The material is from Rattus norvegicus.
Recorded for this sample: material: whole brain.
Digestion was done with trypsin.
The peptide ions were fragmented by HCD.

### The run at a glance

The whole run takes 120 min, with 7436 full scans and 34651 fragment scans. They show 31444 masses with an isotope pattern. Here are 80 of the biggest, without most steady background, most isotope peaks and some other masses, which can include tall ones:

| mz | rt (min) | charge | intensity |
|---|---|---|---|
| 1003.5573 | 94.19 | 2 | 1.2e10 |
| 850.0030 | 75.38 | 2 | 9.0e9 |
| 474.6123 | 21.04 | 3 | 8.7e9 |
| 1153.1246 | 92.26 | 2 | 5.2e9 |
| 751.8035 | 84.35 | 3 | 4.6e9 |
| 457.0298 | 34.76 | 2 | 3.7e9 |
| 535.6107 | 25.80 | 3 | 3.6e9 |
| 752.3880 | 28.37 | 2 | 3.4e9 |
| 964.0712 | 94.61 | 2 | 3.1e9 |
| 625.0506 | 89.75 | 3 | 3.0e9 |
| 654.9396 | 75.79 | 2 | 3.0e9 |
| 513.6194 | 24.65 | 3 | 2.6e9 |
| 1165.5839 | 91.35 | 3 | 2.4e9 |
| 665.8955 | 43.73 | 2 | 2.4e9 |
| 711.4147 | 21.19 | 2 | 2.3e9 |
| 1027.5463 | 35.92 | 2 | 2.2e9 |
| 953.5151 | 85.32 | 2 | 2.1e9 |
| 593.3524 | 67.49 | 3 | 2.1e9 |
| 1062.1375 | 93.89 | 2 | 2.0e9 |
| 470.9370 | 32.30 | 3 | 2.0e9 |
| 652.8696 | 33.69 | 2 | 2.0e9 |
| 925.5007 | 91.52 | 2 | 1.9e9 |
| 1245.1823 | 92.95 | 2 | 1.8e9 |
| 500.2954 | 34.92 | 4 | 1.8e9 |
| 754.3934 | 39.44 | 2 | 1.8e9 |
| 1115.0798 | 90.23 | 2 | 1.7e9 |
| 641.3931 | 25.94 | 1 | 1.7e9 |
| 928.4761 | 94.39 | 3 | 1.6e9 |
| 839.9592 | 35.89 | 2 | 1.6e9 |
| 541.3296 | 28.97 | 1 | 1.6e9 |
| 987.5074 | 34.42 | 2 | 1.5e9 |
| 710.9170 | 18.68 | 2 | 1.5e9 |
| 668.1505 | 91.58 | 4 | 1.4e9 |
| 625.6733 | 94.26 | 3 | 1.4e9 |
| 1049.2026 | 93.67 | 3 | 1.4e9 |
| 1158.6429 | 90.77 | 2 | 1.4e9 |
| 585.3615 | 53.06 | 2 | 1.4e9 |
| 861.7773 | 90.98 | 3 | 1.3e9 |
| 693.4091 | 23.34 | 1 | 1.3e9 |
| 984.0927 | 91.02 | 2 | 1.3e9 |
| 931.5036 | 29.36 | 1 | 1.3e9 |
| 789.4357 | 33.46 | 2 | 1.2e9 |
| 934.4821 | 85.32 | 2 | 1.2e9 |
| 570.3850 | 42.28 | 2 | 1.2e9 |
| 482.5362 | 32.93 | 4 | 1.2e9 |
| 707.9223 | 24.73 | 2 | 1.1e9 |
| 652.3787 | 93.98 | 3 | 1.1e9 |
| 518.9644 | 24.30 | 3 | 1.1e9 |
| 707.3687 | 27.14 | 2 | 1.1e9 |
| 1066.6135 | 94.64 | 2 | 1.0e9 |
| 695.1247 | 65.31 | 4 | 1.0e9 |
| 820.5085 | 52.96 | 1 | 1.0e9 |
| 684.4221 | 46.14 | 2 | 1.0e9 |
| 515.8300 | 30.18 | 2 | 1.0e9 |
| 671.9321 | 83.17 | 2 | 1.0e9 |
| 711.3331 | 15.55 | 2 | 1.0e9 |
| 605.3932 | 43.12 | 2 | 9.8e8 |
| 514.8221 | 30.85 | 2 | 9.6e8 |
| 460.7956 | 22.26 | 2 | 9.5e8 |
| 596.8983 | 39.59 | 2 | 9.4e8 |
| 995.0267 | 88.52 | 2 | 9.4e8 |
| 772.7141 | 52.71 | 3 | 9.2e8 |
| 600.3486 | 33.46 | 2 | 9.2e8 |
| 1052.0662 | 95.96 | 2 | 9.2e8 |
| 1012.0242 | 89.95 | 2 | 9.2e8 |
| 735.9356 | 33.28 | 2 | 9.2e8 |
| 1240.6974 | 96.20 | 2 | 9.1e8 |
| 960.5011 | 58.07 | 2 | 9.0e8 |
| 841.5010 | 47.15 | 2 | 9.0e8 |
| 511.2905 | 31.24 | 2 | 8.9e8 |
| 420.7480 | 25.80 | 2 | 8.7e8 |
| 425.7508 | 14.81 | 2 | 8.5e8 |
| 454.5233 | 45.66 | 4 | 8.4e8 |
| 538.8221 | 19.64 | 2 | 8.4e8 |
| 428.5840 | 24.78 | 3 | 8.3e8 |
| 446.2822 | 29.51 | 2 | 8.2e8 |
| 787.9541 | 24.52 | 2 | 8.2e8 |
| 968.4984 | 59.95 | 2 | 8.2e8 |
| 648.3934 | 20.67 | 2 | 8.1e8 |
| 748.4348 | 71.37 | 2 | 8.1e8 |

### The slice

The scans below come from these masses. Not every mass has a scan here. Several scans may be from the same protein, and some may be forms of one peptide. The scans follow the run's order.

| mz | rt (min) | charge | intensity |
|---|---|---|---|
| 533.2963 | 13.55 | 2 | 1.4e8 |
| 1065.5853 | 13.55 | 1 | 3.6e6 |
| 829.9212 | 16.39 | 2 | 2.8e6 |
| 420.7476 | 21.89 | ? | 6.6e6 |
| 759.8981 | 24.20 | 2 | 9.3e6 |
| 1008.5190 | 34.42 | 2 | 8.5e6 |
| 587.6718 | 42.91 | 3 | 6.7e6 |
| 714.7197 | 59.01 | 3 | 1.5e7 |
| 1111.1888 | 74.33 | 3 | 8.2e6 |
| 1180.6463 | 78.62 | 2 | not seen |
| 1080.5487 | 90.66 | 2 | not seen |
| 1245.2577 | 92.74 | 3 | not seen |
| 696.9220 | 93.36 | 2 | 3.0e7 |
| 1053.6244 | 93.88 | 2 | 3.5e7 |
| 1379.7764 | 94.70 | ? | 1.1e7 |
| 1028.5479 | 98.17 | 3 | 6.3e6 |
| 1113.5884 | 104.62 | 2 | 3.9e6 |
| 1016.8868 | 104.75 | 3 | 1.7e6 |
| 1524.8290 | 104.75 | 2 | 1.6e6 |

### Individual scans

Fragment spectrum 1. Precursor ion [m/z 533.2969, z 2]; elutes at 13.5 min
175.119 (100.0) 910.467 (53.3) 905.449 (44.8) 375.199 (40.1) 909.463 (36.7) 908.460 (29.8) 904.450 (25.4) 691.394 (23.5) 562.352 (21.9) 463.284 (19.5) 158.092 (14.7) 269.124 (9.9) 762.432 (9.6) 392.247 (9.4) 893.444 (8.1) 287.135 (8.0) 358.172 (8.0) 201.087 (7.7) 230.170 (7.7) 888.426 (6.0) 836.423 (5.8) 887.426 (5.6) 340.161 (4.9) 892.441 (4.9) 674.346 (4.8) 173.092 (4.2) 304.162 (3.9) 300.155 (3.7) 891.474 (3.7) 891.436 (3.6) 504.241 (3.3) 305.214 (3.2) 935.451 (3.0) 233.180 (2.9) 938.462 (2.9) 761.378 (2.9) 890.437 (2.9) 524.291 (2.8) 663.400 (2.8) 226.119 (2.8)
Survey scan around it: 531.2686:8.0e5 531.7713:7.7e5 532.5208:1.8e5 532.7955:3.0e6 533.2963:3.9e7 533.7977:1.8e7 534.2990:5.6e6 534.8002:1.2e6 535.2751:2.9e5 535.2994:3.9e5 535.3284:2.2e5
Peaks accounted for: 175.119 y1 +R, 304.162 y2 +E, 375.199 y3 +A, 504.241 y4 +E, 674.346 y6 +AV, 392.247 b1 +(+304.21)-S, 463.284 b2 +A, 562.352 b3 +V, 691.394 b4 +E, 762.432 b5 +A, 891.474 b6 +E, 158.092 y1-17, 287.135 y2-17, 358.172 y3-17, 663.400 a4, 524.291 parent-18(2+), 173.092 int. EA-28, 201.087 int. EA, 300.155 int. AVE, 305.214 intact tag
Putative IDs: {"(+304.21)-SAVEAER": "99%"}

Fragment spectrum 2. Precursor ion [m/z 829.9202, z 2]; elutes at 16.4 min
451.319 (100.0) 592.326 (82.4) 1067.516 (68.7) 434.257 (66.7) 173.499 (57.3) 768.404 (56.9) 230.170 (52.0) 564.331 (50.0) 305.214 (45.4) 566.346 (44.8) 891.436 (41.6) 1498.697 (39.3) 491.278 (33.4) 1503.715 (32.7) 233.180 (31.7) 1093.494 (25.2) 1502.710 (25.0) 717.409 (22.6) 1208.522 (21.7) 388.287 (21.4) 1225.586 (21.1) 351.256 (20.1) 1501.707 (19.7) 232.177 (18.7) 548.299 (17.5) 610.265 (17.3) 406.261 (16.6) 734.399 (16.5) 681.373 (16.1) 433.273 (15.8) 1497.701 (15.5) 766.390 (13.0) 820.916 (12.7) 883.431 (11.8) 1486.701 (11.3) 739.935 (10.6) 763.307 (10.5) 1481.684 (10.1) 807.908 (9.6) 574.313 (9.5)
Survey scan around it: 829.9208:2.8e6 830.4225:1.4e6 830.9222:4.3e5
Peaks accounted for: 451.319 y1 +K(+304.21), 566.346 y2 +D, 681.373 y3 +D, 768.404 y4 +S, 883.431 y5 +D, 1067.516 y7 +PS, 1225.586 y9 +GT, 434.257 b1 +(+304.21)-E, 491.278 b2 +G, 592.326 b3 +T, 891.436 b6 +PSD, 1093.494 b8 +SD, 1208.522 b9 +D, 574.313 b3-18, 406.261 a1, 564.331 a3, 820.916 parent-18(2+), 305.214 intact tag
Putative IDs: {"(+304.21)-EGTPSDSDDK(+304.21)": "99%"}

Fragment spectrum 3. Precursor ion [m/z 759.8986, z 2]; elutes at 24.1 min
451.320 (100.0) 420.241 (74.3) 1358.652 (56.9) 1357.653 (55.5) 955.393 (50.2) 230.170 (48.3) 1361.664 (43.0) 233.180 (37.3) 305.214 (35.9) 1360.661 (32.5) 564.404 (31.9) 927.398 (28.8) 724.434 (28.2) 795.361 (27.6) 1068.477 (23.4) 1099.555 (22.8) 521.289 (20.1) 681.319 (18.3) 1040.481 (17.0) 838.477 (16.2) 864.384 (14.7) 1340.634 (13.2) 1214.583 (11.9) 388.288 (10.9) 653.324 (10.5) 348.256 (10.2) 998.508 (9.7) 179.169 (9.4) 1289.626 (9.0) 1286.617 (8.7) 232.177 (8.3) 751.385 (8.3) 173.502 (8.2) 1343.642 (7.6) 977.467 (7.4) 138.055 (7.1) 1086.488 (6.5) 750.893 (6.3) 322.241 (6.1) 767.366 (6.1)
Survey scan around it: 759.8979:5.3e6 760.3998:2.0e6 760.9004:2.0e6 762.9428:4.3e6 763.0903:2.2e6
Peaks accounted for: 451.320 y1 +K(+304.21), 564.404 y2 +I, 724.434 y3 +C(+57.02), 838.477 y4 +N, 998.508 y5 +C(+57.02), 1099.555 y6 +T, 420.241 b1 +(+304.21)-D, 521.289 b2 +T, 681.319 b3 +C(+57.02), 795.361 b4 +N, 955.393 b5 +C(+57.02), 1068.477 b6 +I, 653.324 a3, 767.366 a4, 927.398 a5, 1040.481 a6, 750.893 parent-18(2+), 751.385 parent-17(2+), 305.214 intact tag
Putative IDs: {"(+304.21)-DTC(+57.02)NC(+57.02)IK(+304.21)": "99%"}

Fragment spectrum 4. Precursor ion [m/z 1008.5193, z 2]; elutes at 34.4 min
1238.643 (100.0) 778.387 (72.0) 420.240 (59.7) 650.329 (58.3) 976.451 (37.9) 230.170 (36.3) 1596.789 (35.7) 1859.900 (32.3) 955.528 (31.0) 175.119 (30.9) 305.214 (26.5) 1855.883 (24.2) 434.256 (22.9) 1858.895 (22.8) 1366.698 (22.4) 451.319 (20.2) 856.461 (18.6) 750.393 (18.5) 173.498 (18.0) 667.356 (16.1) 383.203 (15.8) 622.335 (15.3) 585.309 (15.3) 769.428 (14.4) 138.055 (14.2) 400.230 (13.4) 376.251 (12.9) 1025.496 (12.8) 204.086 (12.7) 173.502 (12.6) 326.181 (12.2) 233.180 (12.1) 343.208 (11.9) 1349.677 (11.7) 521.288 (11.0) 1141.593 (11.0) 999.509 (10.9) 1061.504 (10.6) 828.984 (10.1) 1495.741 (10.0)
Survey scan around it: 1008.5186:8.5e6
Peaks accounted for: 175.119 y1 +R, 343.208 y3 +PA, 400.230 y4 +G, 585.309 y6 +GQ, 769.428 y8 +AL, 856.461 y9 +S, 955.528 y10 +V, 1141.593 y12 +GE, 1238.643 y13 +P, 1366.698 y14 +Q, 1495.741 y15 +E, 1596.789 y16 +T, 420.240 b1 +(+304.21)-D, 521.288 b2 +T, 650.329 b3 +E, 778.387 b4 +Q, 1061.504 b7 +PGE, 326.181 y3-17, 383.203 y4-17, 1349.677 y14-17, 622.335 a3, 750.393 a4, 999.509 parent-18(2+), 305.214 intact tag
Putative IDs: {"(+304.21)-DTEQPGEVSALGQGPAR": "99%"}

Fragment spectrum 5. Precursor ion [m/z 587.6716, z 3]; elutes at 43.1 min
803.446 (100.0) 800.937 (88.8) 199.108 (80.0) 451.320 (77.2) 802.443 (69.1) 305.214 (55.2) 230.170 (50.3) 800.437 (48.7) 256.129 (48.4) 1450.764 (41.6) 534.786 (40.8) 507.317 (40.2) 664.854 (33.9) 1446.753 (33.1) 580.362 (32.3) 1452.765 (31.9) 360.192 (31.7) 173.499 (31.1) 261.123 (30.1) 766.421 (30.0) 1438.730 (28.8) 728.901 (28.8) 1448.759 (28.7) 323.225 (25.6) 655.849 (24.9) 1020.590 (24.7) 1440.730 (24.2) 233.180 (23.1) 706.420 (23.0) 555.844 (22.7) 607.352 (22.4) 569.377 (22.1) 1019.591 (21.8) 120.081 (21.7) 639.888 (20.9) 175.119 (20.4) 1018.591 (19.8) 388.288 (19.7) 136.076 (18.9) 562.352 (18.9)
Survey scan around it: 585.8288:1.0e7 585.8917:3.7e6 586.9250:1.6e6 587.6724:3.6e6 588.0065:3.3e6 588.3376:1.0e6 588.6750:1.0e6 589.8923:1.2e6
Peaks accounted for: 451.320 y1 +K(+304.21), 580.362 y2 +E, 534.786 b6(2+), 655.849 b8(2+) +LE, 562.352 y2-18, 607.352 b2-17, 706.420 b3-17, 136.076 imm Y, 305.214 intact tag
Putative IDs: {"(+304.21)-YRVESELEK(+304.21)": "90%"}

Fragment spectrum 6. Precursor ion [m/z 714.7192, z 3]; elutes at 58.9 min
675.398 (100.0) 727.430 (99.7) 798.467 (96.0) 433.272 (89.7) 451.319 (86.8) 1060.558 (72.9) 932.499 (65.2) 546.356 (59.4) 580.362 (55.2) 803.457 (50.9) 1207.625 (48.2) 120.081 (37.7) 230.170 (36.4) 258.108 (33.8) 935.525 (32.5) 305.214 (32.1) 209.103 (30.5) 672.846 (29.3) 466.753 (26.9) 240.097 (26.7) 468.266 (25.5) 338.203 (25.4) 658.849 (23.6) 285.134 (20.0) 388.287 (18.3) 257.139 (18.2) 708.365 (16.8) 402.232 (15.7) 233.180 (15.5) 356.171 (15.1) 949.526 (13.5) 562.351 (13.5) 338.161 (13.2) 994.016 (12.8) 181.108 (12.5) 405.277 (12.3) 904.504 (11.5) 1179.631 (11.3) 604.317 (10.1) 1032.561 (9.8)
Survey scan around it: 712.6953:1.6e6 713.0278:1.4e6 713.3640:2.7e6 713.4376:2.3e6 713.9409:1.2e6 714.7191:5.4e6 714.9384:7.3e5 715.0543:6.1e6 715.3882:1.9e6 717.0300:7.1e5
Peaks accounted for: 451.319 y1 +K(+304.21), 580.362 y2 +E, 727.430 y3 +F, 798.467 y4 +A, 935.525 y5 +H, 468.266 y5(2+), 433.272 b1 +(+304.21)-Q, 546.356 b2 +L, 675.398 b3 +E, 803.457 b4 +Q, 932.499 b5 +E, 1060.558 b6 +Q, 1207.625 b7 +F, 672.846 b8(2+) +H, 708.365 b9(2+) +A, 562.351 y2-18, 405.277 a1, 904.504 a5, 1032.561 a6, 1179.631 a7, 181.108 int. HA-28, 209.103 int. HA, 240.097 int. EQ-18, 257.139 int. FH-28, 258.108 int. EQ, 285.134 int. FH, 356.171 int. FHA, 120.081 imm F, 305.214 intact tag
Putative IDs: {"(+304.21)-QLEQEQFHAFEK(+304.21)": "99%"}

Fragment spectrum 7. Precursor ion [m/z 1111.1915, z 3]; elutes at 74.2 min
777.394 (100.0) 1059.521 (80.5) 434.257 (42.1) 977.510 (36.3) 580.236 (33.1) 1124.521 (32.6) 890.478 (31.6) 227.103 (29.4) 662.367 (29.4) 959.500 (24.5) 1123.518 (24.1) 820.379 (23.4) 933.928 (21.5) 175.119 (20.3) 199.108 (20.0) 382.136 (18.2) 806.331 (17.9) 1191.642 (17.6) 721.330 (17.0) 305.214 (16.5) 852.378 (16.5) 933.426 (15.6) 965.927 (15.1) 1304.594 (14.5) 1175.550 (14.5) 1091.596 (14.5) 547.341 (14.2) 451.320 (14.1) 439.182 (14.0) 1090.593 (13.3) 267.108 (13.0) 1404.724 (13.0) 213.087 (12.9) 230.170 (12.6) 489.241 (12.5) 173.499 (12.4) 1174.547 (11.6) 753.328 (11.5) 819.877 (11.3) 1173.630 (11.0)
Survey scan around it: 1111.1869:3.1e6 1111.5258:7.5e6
Peaks accounted for: 175.119 y1 +R, 489.241 y4 +ANE, 1123.518 y9, 434.257 b1 +(+304.21)-E, 547.341 b2 +L, 662.367 b3 +D, 777.394 b4 +D, 890.478 b5 +I, 977.510 b6 +S, 1090.593 b7 +L, 1191.642 b8 +T, 1059.521 y9-64, 1174.547 y10-64, 959.500 b6-18, 1173.630 b8-18, 199.108 int. TP, 213.087 int. PD, 227.103 int. PE, 267.108 int. HE, 382.136 int. HED, 439.182 int. PDPE, 580.236 int. PTHED, 305.214 intact tag, 1091.596 b7+i, 1124.521 y9+i, 1175.550 y10-64+i
Putative IDs: {"(+304.21)-ELDDISLTPDPEPTHEDPNYLM(+15.99)ANER": "90%"}

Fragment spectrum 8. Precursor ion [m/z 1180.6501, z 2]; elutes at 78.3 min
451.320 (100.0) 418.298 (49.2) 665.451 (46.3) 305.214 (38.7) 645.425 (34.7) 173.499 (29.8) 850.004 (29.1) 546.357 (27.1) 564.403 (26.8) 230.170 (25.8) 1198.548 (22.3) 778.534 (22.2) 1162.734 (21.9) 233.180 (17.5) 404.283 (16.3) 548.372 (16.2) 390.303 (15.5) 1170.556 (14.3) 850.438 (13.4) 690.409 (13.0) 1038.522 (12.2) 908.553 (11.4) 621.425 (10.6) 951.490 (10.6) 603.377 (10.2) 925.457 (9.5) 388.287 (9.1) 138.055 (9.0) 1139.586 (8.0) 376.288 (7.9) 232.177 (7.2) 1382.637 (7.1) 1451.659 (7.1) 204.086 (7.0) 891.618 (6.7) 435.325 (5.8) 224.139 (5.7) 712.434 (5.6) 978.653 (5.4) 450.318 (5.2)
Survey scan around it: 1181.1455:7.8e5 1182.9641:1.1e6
Peaks accounted for: 451.320 y1 +K(+304.21), 564.403 y2 +L, 665.451 y3 +T, 778.534 y4 +I, 891.618 y5 +I, 978.653 y6 +S, 1162.734 y8 +PS, 418.298 b1 +(+304.21)-L, 546.357 b2 +Q, 603.377 b3 +G, 690.409 b4 +S, 850.438 b5 +C(+57.02), 951.490 b6 +T, 1038.522 b7 +S, 1198.548 b8 +C(+57.02), 1382.637 b10 +PS, 1451.659 b11-18, 390.303 a1, 1170.556 a8, 305.214 intact tag
Putative IDs: {"(+304.21)-LQGSC(+57.02)TSC(+57.02)PSSIITLK(+304.21)": "90%"}

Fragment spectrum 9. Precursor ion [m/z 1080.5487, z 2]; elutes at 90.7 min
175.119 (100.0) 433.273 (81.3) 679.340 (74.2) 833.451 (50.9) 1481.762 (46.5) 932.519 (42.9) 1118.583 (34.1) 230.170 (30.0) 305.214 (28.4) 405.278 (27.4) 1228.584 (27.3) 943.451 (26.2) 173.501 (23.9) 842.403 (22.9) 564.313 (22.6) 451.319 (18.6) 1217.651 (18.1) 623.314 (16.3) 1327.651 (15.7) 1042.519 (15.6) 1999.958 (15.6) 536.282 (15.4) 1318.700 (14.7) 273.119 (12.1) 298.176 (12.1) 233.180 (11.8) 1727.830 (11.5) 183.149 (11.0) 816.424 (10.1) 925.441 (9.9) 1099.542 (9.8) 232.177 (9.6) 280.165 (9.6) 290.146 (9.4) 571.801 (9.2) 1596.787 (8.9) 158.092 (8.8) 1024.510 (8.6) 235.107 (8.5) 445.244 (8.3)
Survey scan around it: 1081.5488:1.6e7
Peaks accounted for: 175.119 y1 +R, 290.146 y2 +D, 536.282 y4 +FV, 623.314 y5 +S, 833.451 y7 +PI, 932.519 y8 +V, 1118.583 y10 +GE, 1217.651 y11 +V, 1318.700 y12 +T, 1481.762 y13 +Y, 1596.787 y14 +D, 1727.830 y15 +M, 433.273 b1 +(+304.21)-Q, 564.313 b2 +M, 679.340 b3 +D, 842.403 b4 +Y, 943.451 b5 +T, 1042.519 b6 +V, 1099.542 b7 +G, 1228.584 b8 +E, 1327.651 b9 +V, 158.092 y1-17, 273.119 y2-17, 816.424 y7-17, 925.441 b5-18, 1024.510 b6-18, 405.278 a1, 235.107 int. SF, 280.165 int. PIS-18, 298.176 int. PIS, 445.244 int. PISF, 305.214 intact tag
Putative IDs: {"(+304.21)-QMDYTVGEVPISFVDR": "99%"}

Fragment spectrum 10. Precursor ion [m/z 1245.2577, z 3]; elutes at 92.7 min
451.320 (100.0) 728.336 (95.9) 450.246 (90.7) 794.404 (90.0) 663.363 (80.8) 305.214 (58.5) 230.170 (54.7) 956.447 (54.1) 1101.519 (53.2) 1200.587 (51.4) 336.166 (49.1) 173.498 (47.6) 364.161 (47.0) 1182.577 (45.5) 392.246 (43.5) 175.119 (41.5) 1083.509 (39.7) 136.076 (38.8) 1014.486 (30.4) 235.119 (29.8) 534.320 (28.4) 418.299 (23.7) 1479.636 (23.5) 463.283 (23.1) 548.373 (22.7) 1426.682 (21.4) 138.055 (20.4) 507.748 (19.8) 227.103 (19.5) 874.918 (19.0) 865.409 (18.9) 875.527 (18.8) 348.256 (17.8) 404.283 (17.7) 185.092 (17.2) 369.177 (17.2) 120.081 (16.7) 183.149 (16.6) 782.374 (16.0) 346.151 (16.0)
Peaks accounted for: 175.119 y1 +R, 450.246 y3 +FQ, 728.336 y5 +YD, 956.447 y7 +LD, 1479.636 y12, 392.246 b1 +(+304.21)-S, 463.283 b2 +A, 534.320 b3 +A, 663.363 b4 +E, 794.404 b5 +M, 1014.486 b7 +YG, 1101.519 b8 +S, 1200.587 b9 +V, 1426.682 b11 +PE, 782.374 b12(2+) +H, 1083.509 b8-18, 1182.577 b9-18, 865.409 b14-18(2+), 185.092 int. PS, 227.103 int. PE, 235.119 int. HP, 346.151 int. PEH-18, 364.161 int. PEH, 369.177 int. PSPS, 120.081 imm F, 136.076 imm Y, 305.214 intact tag
Putative IDs: {"(+304.21)-SAAEMYGSVPEHPSPSPLLSSSFDLDYDFQR": "99%"}

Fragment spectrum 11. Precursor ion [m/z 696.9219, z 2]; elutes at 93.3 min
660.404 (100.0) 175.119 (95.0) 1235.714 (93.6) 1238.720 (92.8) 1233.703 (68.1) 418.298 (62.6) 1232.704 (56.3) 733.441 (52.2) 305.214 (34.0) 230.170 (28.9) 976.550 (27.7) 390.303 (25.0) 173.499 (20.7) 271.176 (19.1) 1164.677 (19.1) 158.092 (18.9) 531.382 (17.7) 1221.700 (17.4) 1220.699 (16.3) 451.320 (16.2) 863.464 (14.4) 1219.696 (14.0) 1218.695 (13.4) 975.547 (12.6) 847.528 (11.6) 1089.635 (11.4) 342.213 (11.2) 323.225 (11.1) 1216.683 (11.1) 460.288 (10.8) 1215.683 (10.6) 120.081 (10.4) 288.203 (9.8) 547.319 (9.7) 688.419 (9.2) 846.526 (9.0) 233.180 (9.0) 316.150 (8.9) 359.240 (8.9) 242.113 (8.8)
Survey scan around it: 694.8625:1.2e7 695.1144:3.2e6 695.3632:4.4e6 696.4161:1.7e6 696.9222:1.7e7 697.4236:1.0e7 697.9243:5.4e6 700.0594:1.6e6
Peaks accounted for: 175.119 y1 +R, 288.203 y2 +L, 359.240 y3 +A, 460.288 y4 +T, 547.319 y5 +S, 660.404 y6 +I, 975.547 y9 +LSD, 418.298 b1 +(+304.21)-L, 531.382 b2 +L, 733.441 b4 +SD, 846.526 b5 +I, 158.092 y1-17, 271.176 y2-17, 342.213 y3-17, 390.303 a1, 316.150 int. LSD, 305.214 intact tag
Putative IDs: {"(+304.21)-LLSDISTALR": "99%"}

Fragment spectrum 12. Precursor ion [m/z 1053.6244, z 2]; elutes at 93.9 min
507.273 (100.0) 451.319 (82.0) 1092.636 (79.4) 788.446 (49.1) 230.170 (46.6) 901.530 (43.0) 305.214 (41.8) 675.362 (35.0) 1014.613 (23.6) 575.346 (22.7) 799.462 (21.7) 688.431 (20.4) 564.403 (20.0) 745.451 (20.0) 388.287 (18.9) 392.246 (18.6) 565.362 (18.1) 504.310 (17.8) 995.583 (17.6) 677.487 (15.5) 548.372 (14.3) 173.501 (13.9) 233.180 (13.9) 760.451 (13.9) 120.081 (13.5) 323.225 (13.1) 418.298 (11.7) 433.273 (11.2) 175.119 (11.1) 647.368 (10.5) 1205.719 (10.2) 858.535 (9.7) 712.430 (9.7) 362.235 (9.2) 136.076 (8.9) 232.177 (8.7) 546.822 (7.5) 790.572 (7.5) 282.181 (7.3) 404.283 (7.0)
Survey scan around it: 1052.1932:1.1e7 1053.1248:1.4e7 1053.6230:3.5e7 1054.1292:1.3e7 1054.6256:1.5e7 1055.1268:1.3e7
Peaks accounted for: 451.319 y1 +K(+304.21), 565.362 y2 +N, 712.430 y3 +F, 799.462 y4 +S, 995.583 y6 +PV, 1092.636 y7 +P, 546.822 y7(2+), 1205.719 y8 +L, 392.246 b1 +(+304.21)-S, 507.273 b2 +D, 675.362 b4 +PA, 788.446 b5 +L, 901.530 b6 +I, 1014.613 b7 +L, 647.368 a4, 760.451 a5, 282.181 int. PAL, 120.081 imm F, 305.214 intact tag
Putative IDs: {"(+304.21)-SDPALILPPVSFNK(+304.21)": "99%"}

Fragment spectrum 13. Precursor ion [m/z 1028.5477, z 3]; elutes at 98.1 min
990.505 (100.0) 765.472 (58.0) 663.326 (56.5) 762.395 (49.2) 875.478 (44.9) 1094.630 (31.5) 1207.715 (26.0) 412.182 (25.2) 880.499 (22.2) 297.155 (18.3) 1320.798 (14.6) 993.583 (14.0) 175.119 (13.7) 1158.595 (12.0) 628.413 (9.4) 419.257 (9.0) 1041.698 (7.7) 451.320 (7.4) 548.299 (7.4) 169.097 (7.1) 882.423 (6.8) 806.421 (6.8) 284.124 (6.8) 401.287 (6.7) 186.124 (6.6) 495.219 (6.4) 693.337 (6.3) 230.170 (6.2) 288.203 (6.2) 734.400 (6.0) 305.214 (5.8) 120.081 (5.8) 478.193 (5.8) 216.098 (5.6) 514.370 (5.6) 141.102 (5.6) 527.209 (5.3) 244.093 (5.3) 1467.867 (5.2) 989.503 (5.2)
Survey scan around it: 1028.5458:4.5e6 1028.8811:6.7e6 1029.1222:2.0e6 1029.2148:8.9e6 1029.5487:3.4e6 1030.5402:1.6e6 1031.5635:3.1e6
Peaks accounted for: 175.119 y1 +R, 288.203 y2 +I, 401.287 y3 +I, 514.370 y4 +L, 628.413 y5 +N, 765.472 y6 +H, 880.499 y7 +D, 993.583 y8 +I, 1094.630 y9 +T, 1207.715 y10 +L, 1320.798 y11 +L, 1467.867 y12 +F, 419.257 b1 +(+304.21)-N, 548.299 b2 +E, 663.326 b3 +D, 762.395 b4 +V, 875.478 b5 +I, 990.505 b6 +D, 1158.595 b8 +PA, 734.400 a4, 141.102 int. PA-28, 169.097 int. PA, 216.098 int. TN, 244.093 int. QD, 284.124 int. DPA, 297.155 int. PAQ, 412.182 int. DPAQ, 478.193 int. DTNF, 120.081 imm F, 305.214 intact tag
Putative IDs: {"(+304.21)-NEDVIDPAQDTNFLLTIDHNLIIR": "99%"}

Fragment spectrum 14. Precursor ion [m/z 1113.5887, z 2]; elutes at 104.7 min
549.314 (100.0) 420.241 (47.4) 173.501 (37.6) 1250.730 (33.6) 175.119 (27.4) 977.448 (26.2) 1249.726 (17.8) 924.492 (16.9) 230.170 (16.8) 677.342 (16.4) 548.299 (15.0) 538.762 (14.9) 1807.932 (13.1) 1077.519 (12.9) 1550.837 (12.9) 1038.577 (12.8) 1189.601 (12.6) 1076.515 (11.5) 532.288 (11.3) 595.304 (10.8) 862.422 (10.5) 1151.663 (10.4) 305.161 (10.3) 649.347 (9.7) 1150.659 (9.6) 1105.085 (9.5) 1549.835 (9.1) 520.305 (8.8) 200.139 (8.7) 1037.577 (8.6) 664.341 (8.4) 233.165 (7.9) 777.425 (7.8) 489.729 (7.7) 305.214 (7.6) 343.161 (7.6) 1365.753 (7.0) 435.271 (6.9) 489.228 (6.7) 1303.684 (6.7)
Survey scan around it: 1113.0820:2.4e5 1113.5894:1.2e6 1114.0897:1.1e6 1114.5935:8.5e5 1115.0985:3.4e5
Peaks accounted for: 175.119 y1 +R, 435.271 y3 +IF, 549.314 y4 +N, 664.341 y5 +D, 777.425 y6 +I, 924.492 y7 +F, 1037.577 y8 +L, 1150.659 y9 +L, 1249.726 y10 +V, 1549.835 y13 +GQD, 420.241 b1 +(+304.21)-D, 548.299 b2 +Q, 677.342 b3 +E, 862.422 b5 +GQ, 977.448 b6 +D, 1076.515 b7 +V, 1189.601 b8 +L, 305.161 y2-17, 532.288 y4-17, 520.305 a2, 649.347 a3, 1105.085 parent-17(2+), 343.161 int. QDV, 305.214 intact tag, 1077.519 b7+i, 1151.663 y9+i, 1550.837 y13+i
Putative IDs: {"(+304.21)-DQEGQDVLLFIDNIFR": "99%"}

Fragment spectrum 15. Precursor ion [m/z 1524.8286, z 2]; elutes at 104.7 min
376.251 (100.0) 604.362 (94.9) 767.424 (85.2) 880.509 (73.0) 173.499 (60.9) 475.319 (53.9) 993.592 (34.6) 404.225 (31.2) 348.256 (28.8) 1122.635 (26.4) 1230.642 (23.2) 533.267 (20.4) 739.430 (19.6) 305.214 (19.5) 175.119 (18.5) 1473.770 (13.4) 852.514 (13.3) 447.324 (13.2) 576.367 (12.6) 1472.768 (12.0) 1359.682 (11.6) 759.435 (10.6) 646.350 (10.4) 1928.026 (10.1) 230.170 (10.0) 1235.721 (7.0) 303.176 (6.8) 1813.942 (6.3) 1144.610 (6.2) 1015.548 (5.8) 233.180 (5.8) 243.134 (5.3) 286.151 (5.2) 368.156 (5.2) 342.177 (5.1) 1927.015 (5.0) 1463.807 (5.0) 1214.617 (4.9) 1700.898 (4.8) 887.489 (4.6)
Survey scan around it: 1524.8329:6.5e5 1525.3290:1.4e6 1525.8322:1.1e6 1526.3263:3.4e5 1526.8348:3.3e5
Peaks accounted for: 175.119 y1 +R, 303.176 y2 +Q, 404.225 y3 +T, 533.267 y4 +E, 646.350 y5 +L, 759.435 y6 +L, 887.489 y7 +Q, 1015.548 y8 +Q, 1230.642 y10 +SQ, 1359.682 y11 +E, 1472.768 y12 +I, 1813.942 y15 +NNI, 1927.015 y16 +L, 376.251 b1 +(+304.21)-A, 475.319 b2 +V, 604.362 b3 +E, 767.424 b4 +Y, 880.509 b5 +L, 993.592 b6 +L, 1122.635 b7 +E, 1235.721 b8 +L, 1463.807 b10 +NN, 286.151 y2-17, 348.256 a1, 447.324 a2, 576.367 a3, 739.430 a4, 852.514 a5, 243.134 int. LE, 342.177 int. LNN, 305.214 intact tag, 1473.770 y12+i, 1928.026 y16+i
Putative IDs: {"(+304.21)-AVEYLLELNNIIESQQQLLETQR": "99%"}

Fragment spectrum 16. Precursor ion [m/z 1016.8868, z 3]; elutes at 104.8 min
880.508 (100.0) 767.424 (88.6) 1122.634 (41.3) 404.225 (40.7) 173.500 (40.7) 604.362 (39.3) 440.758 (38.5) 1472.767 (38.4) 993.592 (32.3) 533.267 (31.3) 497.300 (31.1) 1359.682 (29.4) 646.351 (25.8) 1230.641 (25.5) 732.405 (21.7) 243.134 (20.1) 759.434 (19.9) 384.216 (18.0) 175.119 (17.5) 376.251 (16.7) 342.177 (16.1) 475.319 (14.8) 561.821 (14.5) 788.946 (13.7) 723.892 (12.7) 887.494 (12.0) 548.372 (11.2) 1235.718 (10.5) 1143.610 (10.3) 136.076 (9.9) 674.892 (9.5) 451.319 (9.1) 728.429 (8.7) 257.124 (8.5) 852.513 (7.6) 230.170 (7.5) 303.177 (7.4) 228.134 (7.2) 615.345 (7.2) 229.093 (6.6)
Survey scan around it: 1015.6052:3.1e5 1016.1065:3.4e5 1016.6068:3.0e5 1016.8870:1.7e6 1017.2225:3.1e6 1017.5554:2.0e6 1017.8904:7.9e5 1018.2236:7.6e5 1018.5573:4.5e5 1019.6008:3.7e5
Same neutral mass as scan 15, in a different charge state and at about the same time. Recurring here: scan 15's y3, y4, y5, y6, y7, y10, y11 and y12.
Peaks accounted for: 175.119 y1 +R, 303.177 y2 +Q, 404.225 y3 +T, 533.267 y4 +E, 646.351 y5 +L, 759.434 y6 +L, 887.494 y7 +Q, 1143.610 y9 +QQ, 1230.641 y10 +S, 1359.682 y11 +E, 1472.767 y12 +I, 376.251 b1 +(+304.21)-A, 475.319 b2 +V, 604.362 b3 +E, 767.424 b4 +Y, 880.508 b5 +L, 993.592 b6 +L, 1122.634 b7 +E, 1235.718 b8 +L, 852.513 a5, 228.134 int. LN, 229.093 int. NN, 243.134 int. LE, 257.124 int. QQ, 342.177 int. LNN, 136.076 imm Y
Putative IDs: {"(+304.21)-AVEYLLELNNIIESQQQLLETQR": "99%"}

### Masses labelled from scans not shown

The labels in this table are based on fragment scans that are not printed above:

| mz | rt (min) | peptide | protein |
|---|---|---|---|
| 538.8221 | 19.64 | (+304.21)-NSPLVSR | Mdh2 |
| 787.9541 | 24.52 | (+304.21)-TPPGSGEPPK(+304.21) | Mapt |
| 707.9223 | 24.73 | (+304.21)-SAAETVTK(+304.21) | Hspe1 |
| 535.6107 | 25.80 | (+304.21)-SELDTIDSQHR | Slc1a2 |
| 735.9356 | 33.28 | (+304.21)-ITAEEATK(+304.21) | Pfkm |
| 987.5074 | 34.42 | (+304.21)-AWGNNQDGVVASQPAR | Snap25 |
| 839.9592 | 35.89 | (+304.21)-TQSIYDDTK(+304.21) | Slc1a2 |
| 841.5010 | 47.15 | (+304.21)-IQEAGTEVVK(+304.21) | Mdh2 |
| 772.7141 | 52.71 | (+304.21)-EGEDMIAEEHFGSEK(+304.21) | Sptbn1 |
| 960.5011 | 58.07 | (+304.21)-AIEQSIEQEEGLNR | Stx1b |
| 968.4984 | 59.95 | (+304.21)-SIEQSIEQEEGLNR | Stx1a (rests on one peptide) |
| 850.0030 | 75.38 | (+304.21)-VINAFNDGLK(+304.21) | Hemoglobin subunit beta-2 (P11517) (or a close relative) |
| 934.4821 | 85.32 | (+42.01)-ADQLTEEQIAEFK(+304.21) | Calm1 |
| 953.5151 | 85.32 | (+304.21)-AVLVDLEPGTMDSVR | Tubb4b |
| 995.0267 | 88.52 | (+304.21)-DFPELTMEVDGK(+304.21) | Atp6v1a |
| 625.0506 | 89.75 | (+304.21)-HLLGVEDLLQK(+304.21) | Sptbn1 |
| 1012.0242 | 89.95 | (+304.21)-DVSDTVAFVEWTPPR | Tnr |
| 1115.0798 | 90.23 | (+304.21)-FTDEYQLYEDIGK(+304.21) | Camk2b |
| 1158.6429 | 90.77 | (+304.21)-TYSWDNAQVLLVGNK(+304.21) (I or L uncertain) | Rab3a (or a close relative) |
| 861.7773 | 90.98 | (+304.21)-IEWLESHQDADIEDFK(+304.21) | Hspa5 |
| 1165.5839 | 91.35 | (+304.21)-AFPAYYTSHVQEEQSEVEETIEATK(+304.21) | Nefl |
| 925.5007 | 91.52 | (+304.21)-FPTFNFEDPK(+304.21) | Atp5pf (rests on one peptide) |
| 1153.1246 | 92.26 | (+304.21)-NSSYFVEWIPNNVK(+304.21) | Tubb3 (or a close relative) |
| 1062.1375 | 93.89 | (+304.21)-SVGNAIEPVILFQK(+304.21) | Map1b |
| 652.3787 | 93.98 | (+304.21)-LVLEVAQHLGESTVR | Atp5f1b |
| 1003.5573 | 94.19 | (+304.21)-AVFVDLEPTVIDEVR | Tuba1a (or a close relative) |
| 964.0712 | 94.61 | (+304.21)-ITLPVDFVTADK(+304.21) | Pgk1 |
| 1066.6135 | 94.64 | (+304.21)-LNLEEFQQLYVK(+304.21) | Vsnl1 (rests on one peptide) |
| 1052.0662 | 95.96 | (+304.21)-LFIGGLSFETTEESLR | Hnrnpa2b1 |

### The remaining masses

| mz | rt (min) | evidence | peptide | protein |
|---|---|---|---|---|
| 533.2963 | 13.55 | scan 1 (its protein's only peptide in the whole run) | (+304.21)-SAVEAER | Rpn1 (rests on one peptide) |
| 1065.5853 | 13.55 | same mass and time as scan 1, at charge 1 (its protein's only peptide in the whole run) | (+304.21)-SAVEAER | Rpn1 (rests on one peptide) |
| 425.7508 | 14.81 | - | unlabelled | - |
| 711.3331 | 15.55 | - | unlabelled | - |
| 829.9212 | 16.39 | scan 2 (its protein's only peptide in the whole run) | (+304.21)-EGTPSDSDDK(+304.21) | Clcn2 (rests on one peptide) |
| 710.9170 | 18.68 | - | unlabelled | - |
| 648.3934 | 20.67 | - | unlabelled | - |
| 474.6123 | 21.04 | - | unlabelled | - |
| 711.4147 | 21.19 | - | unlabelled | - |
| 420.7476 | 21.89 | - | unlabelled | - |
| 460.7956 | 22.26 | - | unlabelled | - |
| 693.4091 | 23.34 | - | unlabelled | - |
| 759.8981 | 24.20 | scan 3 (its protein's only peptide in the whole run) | (+304.21)-DTC(+57.02)NC(+57.02)IK(+304.21) | Adcy2 (rests on one peptide) |
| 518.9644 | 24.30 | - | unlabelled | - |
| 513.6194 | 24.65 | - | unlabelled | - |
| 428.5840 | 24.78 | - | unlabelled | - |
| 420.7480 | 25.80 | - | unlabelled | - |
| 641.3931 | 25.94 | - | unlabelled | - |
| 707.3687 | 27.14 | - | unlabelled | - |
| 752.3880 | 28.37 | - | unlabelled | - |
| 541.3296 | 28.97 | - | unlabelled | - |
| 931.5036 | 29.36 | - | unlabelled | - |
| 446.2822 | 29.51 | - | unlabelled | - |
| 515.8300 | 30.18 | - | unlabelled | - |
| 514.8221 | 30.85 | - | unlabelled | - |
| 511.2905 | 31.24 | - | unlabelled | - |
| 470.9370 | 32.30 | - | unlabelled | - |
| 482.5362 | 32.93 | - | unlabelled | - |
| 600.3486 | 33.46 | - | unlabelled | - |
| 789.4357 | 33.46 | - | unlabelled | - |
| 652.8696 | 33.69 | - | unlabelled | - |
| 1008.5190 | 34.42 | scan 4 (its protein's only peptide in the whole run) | (+304.21)-DTEQPGEVSALGQGPAR | Kcnh2 (rests on one peptide) |
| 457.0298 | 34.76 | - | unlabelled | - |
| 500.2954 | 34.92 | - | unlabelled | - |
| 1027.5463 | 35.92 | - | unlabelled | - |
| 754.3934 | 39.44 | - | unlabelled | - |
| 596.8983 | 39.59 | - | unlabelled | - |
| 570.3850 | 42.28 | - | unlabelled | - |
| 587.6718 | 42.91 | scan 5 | (+304.21)-YRVESELEK(+304.21) | Iqsec2 |
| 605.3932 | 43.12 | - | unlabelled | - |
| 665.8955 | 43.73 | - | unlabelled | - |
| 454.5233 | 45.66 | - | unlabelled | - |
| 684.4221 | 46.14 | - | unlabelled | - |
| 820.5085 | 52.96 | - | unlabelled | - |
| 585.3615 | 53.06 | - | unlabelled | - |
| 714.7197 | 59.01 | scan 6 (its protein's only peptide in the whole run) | (+304.21)-QLEQEQFHAFEK(+304.21) | Stambp (rests on one peptide) |
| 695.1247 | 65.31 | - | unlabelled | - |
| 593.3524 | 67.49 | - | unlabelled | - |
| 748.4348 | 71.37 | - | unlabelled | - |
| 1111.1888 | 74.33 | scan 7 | (+304.21)-ELDDISLTPDPEPTHEDPNYLM(+15.99)ANER | Rufy3 |
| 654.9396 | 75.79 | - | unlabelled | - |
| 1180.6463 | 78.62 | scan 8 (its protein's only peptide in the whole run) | (+304.21)-LQGSC(+57.02)TSC(+57.02)PSSIITLK(+304.21) | Nfu1 (rests on one peptide) |
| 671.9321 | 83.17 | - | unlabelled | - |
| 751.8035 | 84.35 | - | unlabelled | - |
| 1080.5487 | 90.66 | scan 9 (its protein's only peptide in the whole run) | (+304.21)-QMDYTVGEVPISFVDR | Dpm1 (rests on one peptide) |
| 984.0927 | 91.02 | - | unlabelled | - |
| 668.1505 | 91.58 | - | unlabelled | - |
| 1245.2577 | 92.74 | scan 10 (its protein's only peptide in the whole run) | (+304.21)-SAAEMYGSVPEHPSPSPLLSSSFDLDYDFQR | Hnrnpc (rests on one peptide) |
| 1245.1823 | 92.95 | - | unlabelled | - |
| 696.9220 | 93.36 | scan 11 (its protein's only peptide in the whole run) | (+304.21)-LLSDISTALR | Syngap1 (rests on one peptide) |
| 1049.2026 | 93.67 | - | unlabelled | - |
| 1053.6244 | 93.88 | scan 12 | (+304.21)-SDPALILPPVSFNK(+304.21) | Lrch1 |
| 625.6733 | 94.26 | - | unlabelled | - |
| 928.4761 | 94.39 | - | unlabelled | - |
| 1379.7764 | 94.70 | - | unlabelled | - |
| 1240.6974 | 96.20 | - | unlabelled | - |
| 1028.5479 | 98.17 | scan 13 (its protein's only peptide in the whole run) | (+304.21)-NEDVIDPAQDTNFLLTIDHNLIIR | Unc5b (rests on one peptide) |
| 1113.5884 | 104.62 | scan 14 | (+304.21)-DQEGQDVLLFIDNIFR | Atp5f1b |
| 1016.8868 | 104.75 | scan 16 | (+304.21)-AVEYLLELNNIIESQQQLLETQR | Iqsec2 |
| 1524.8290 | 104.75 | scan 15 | (+304.21)-AVEYLLELNNIIESQQQLLETQR | Iqsec2 |

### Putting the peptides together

- Scans 5, 15 and 16: 2 peptides of IQ motif and Sec7 domain ArfGEF 2 (Iqsec2, A0A8I6GKX8). These scans cover residues 19-41 and 1089-1097 of its 1488 residues.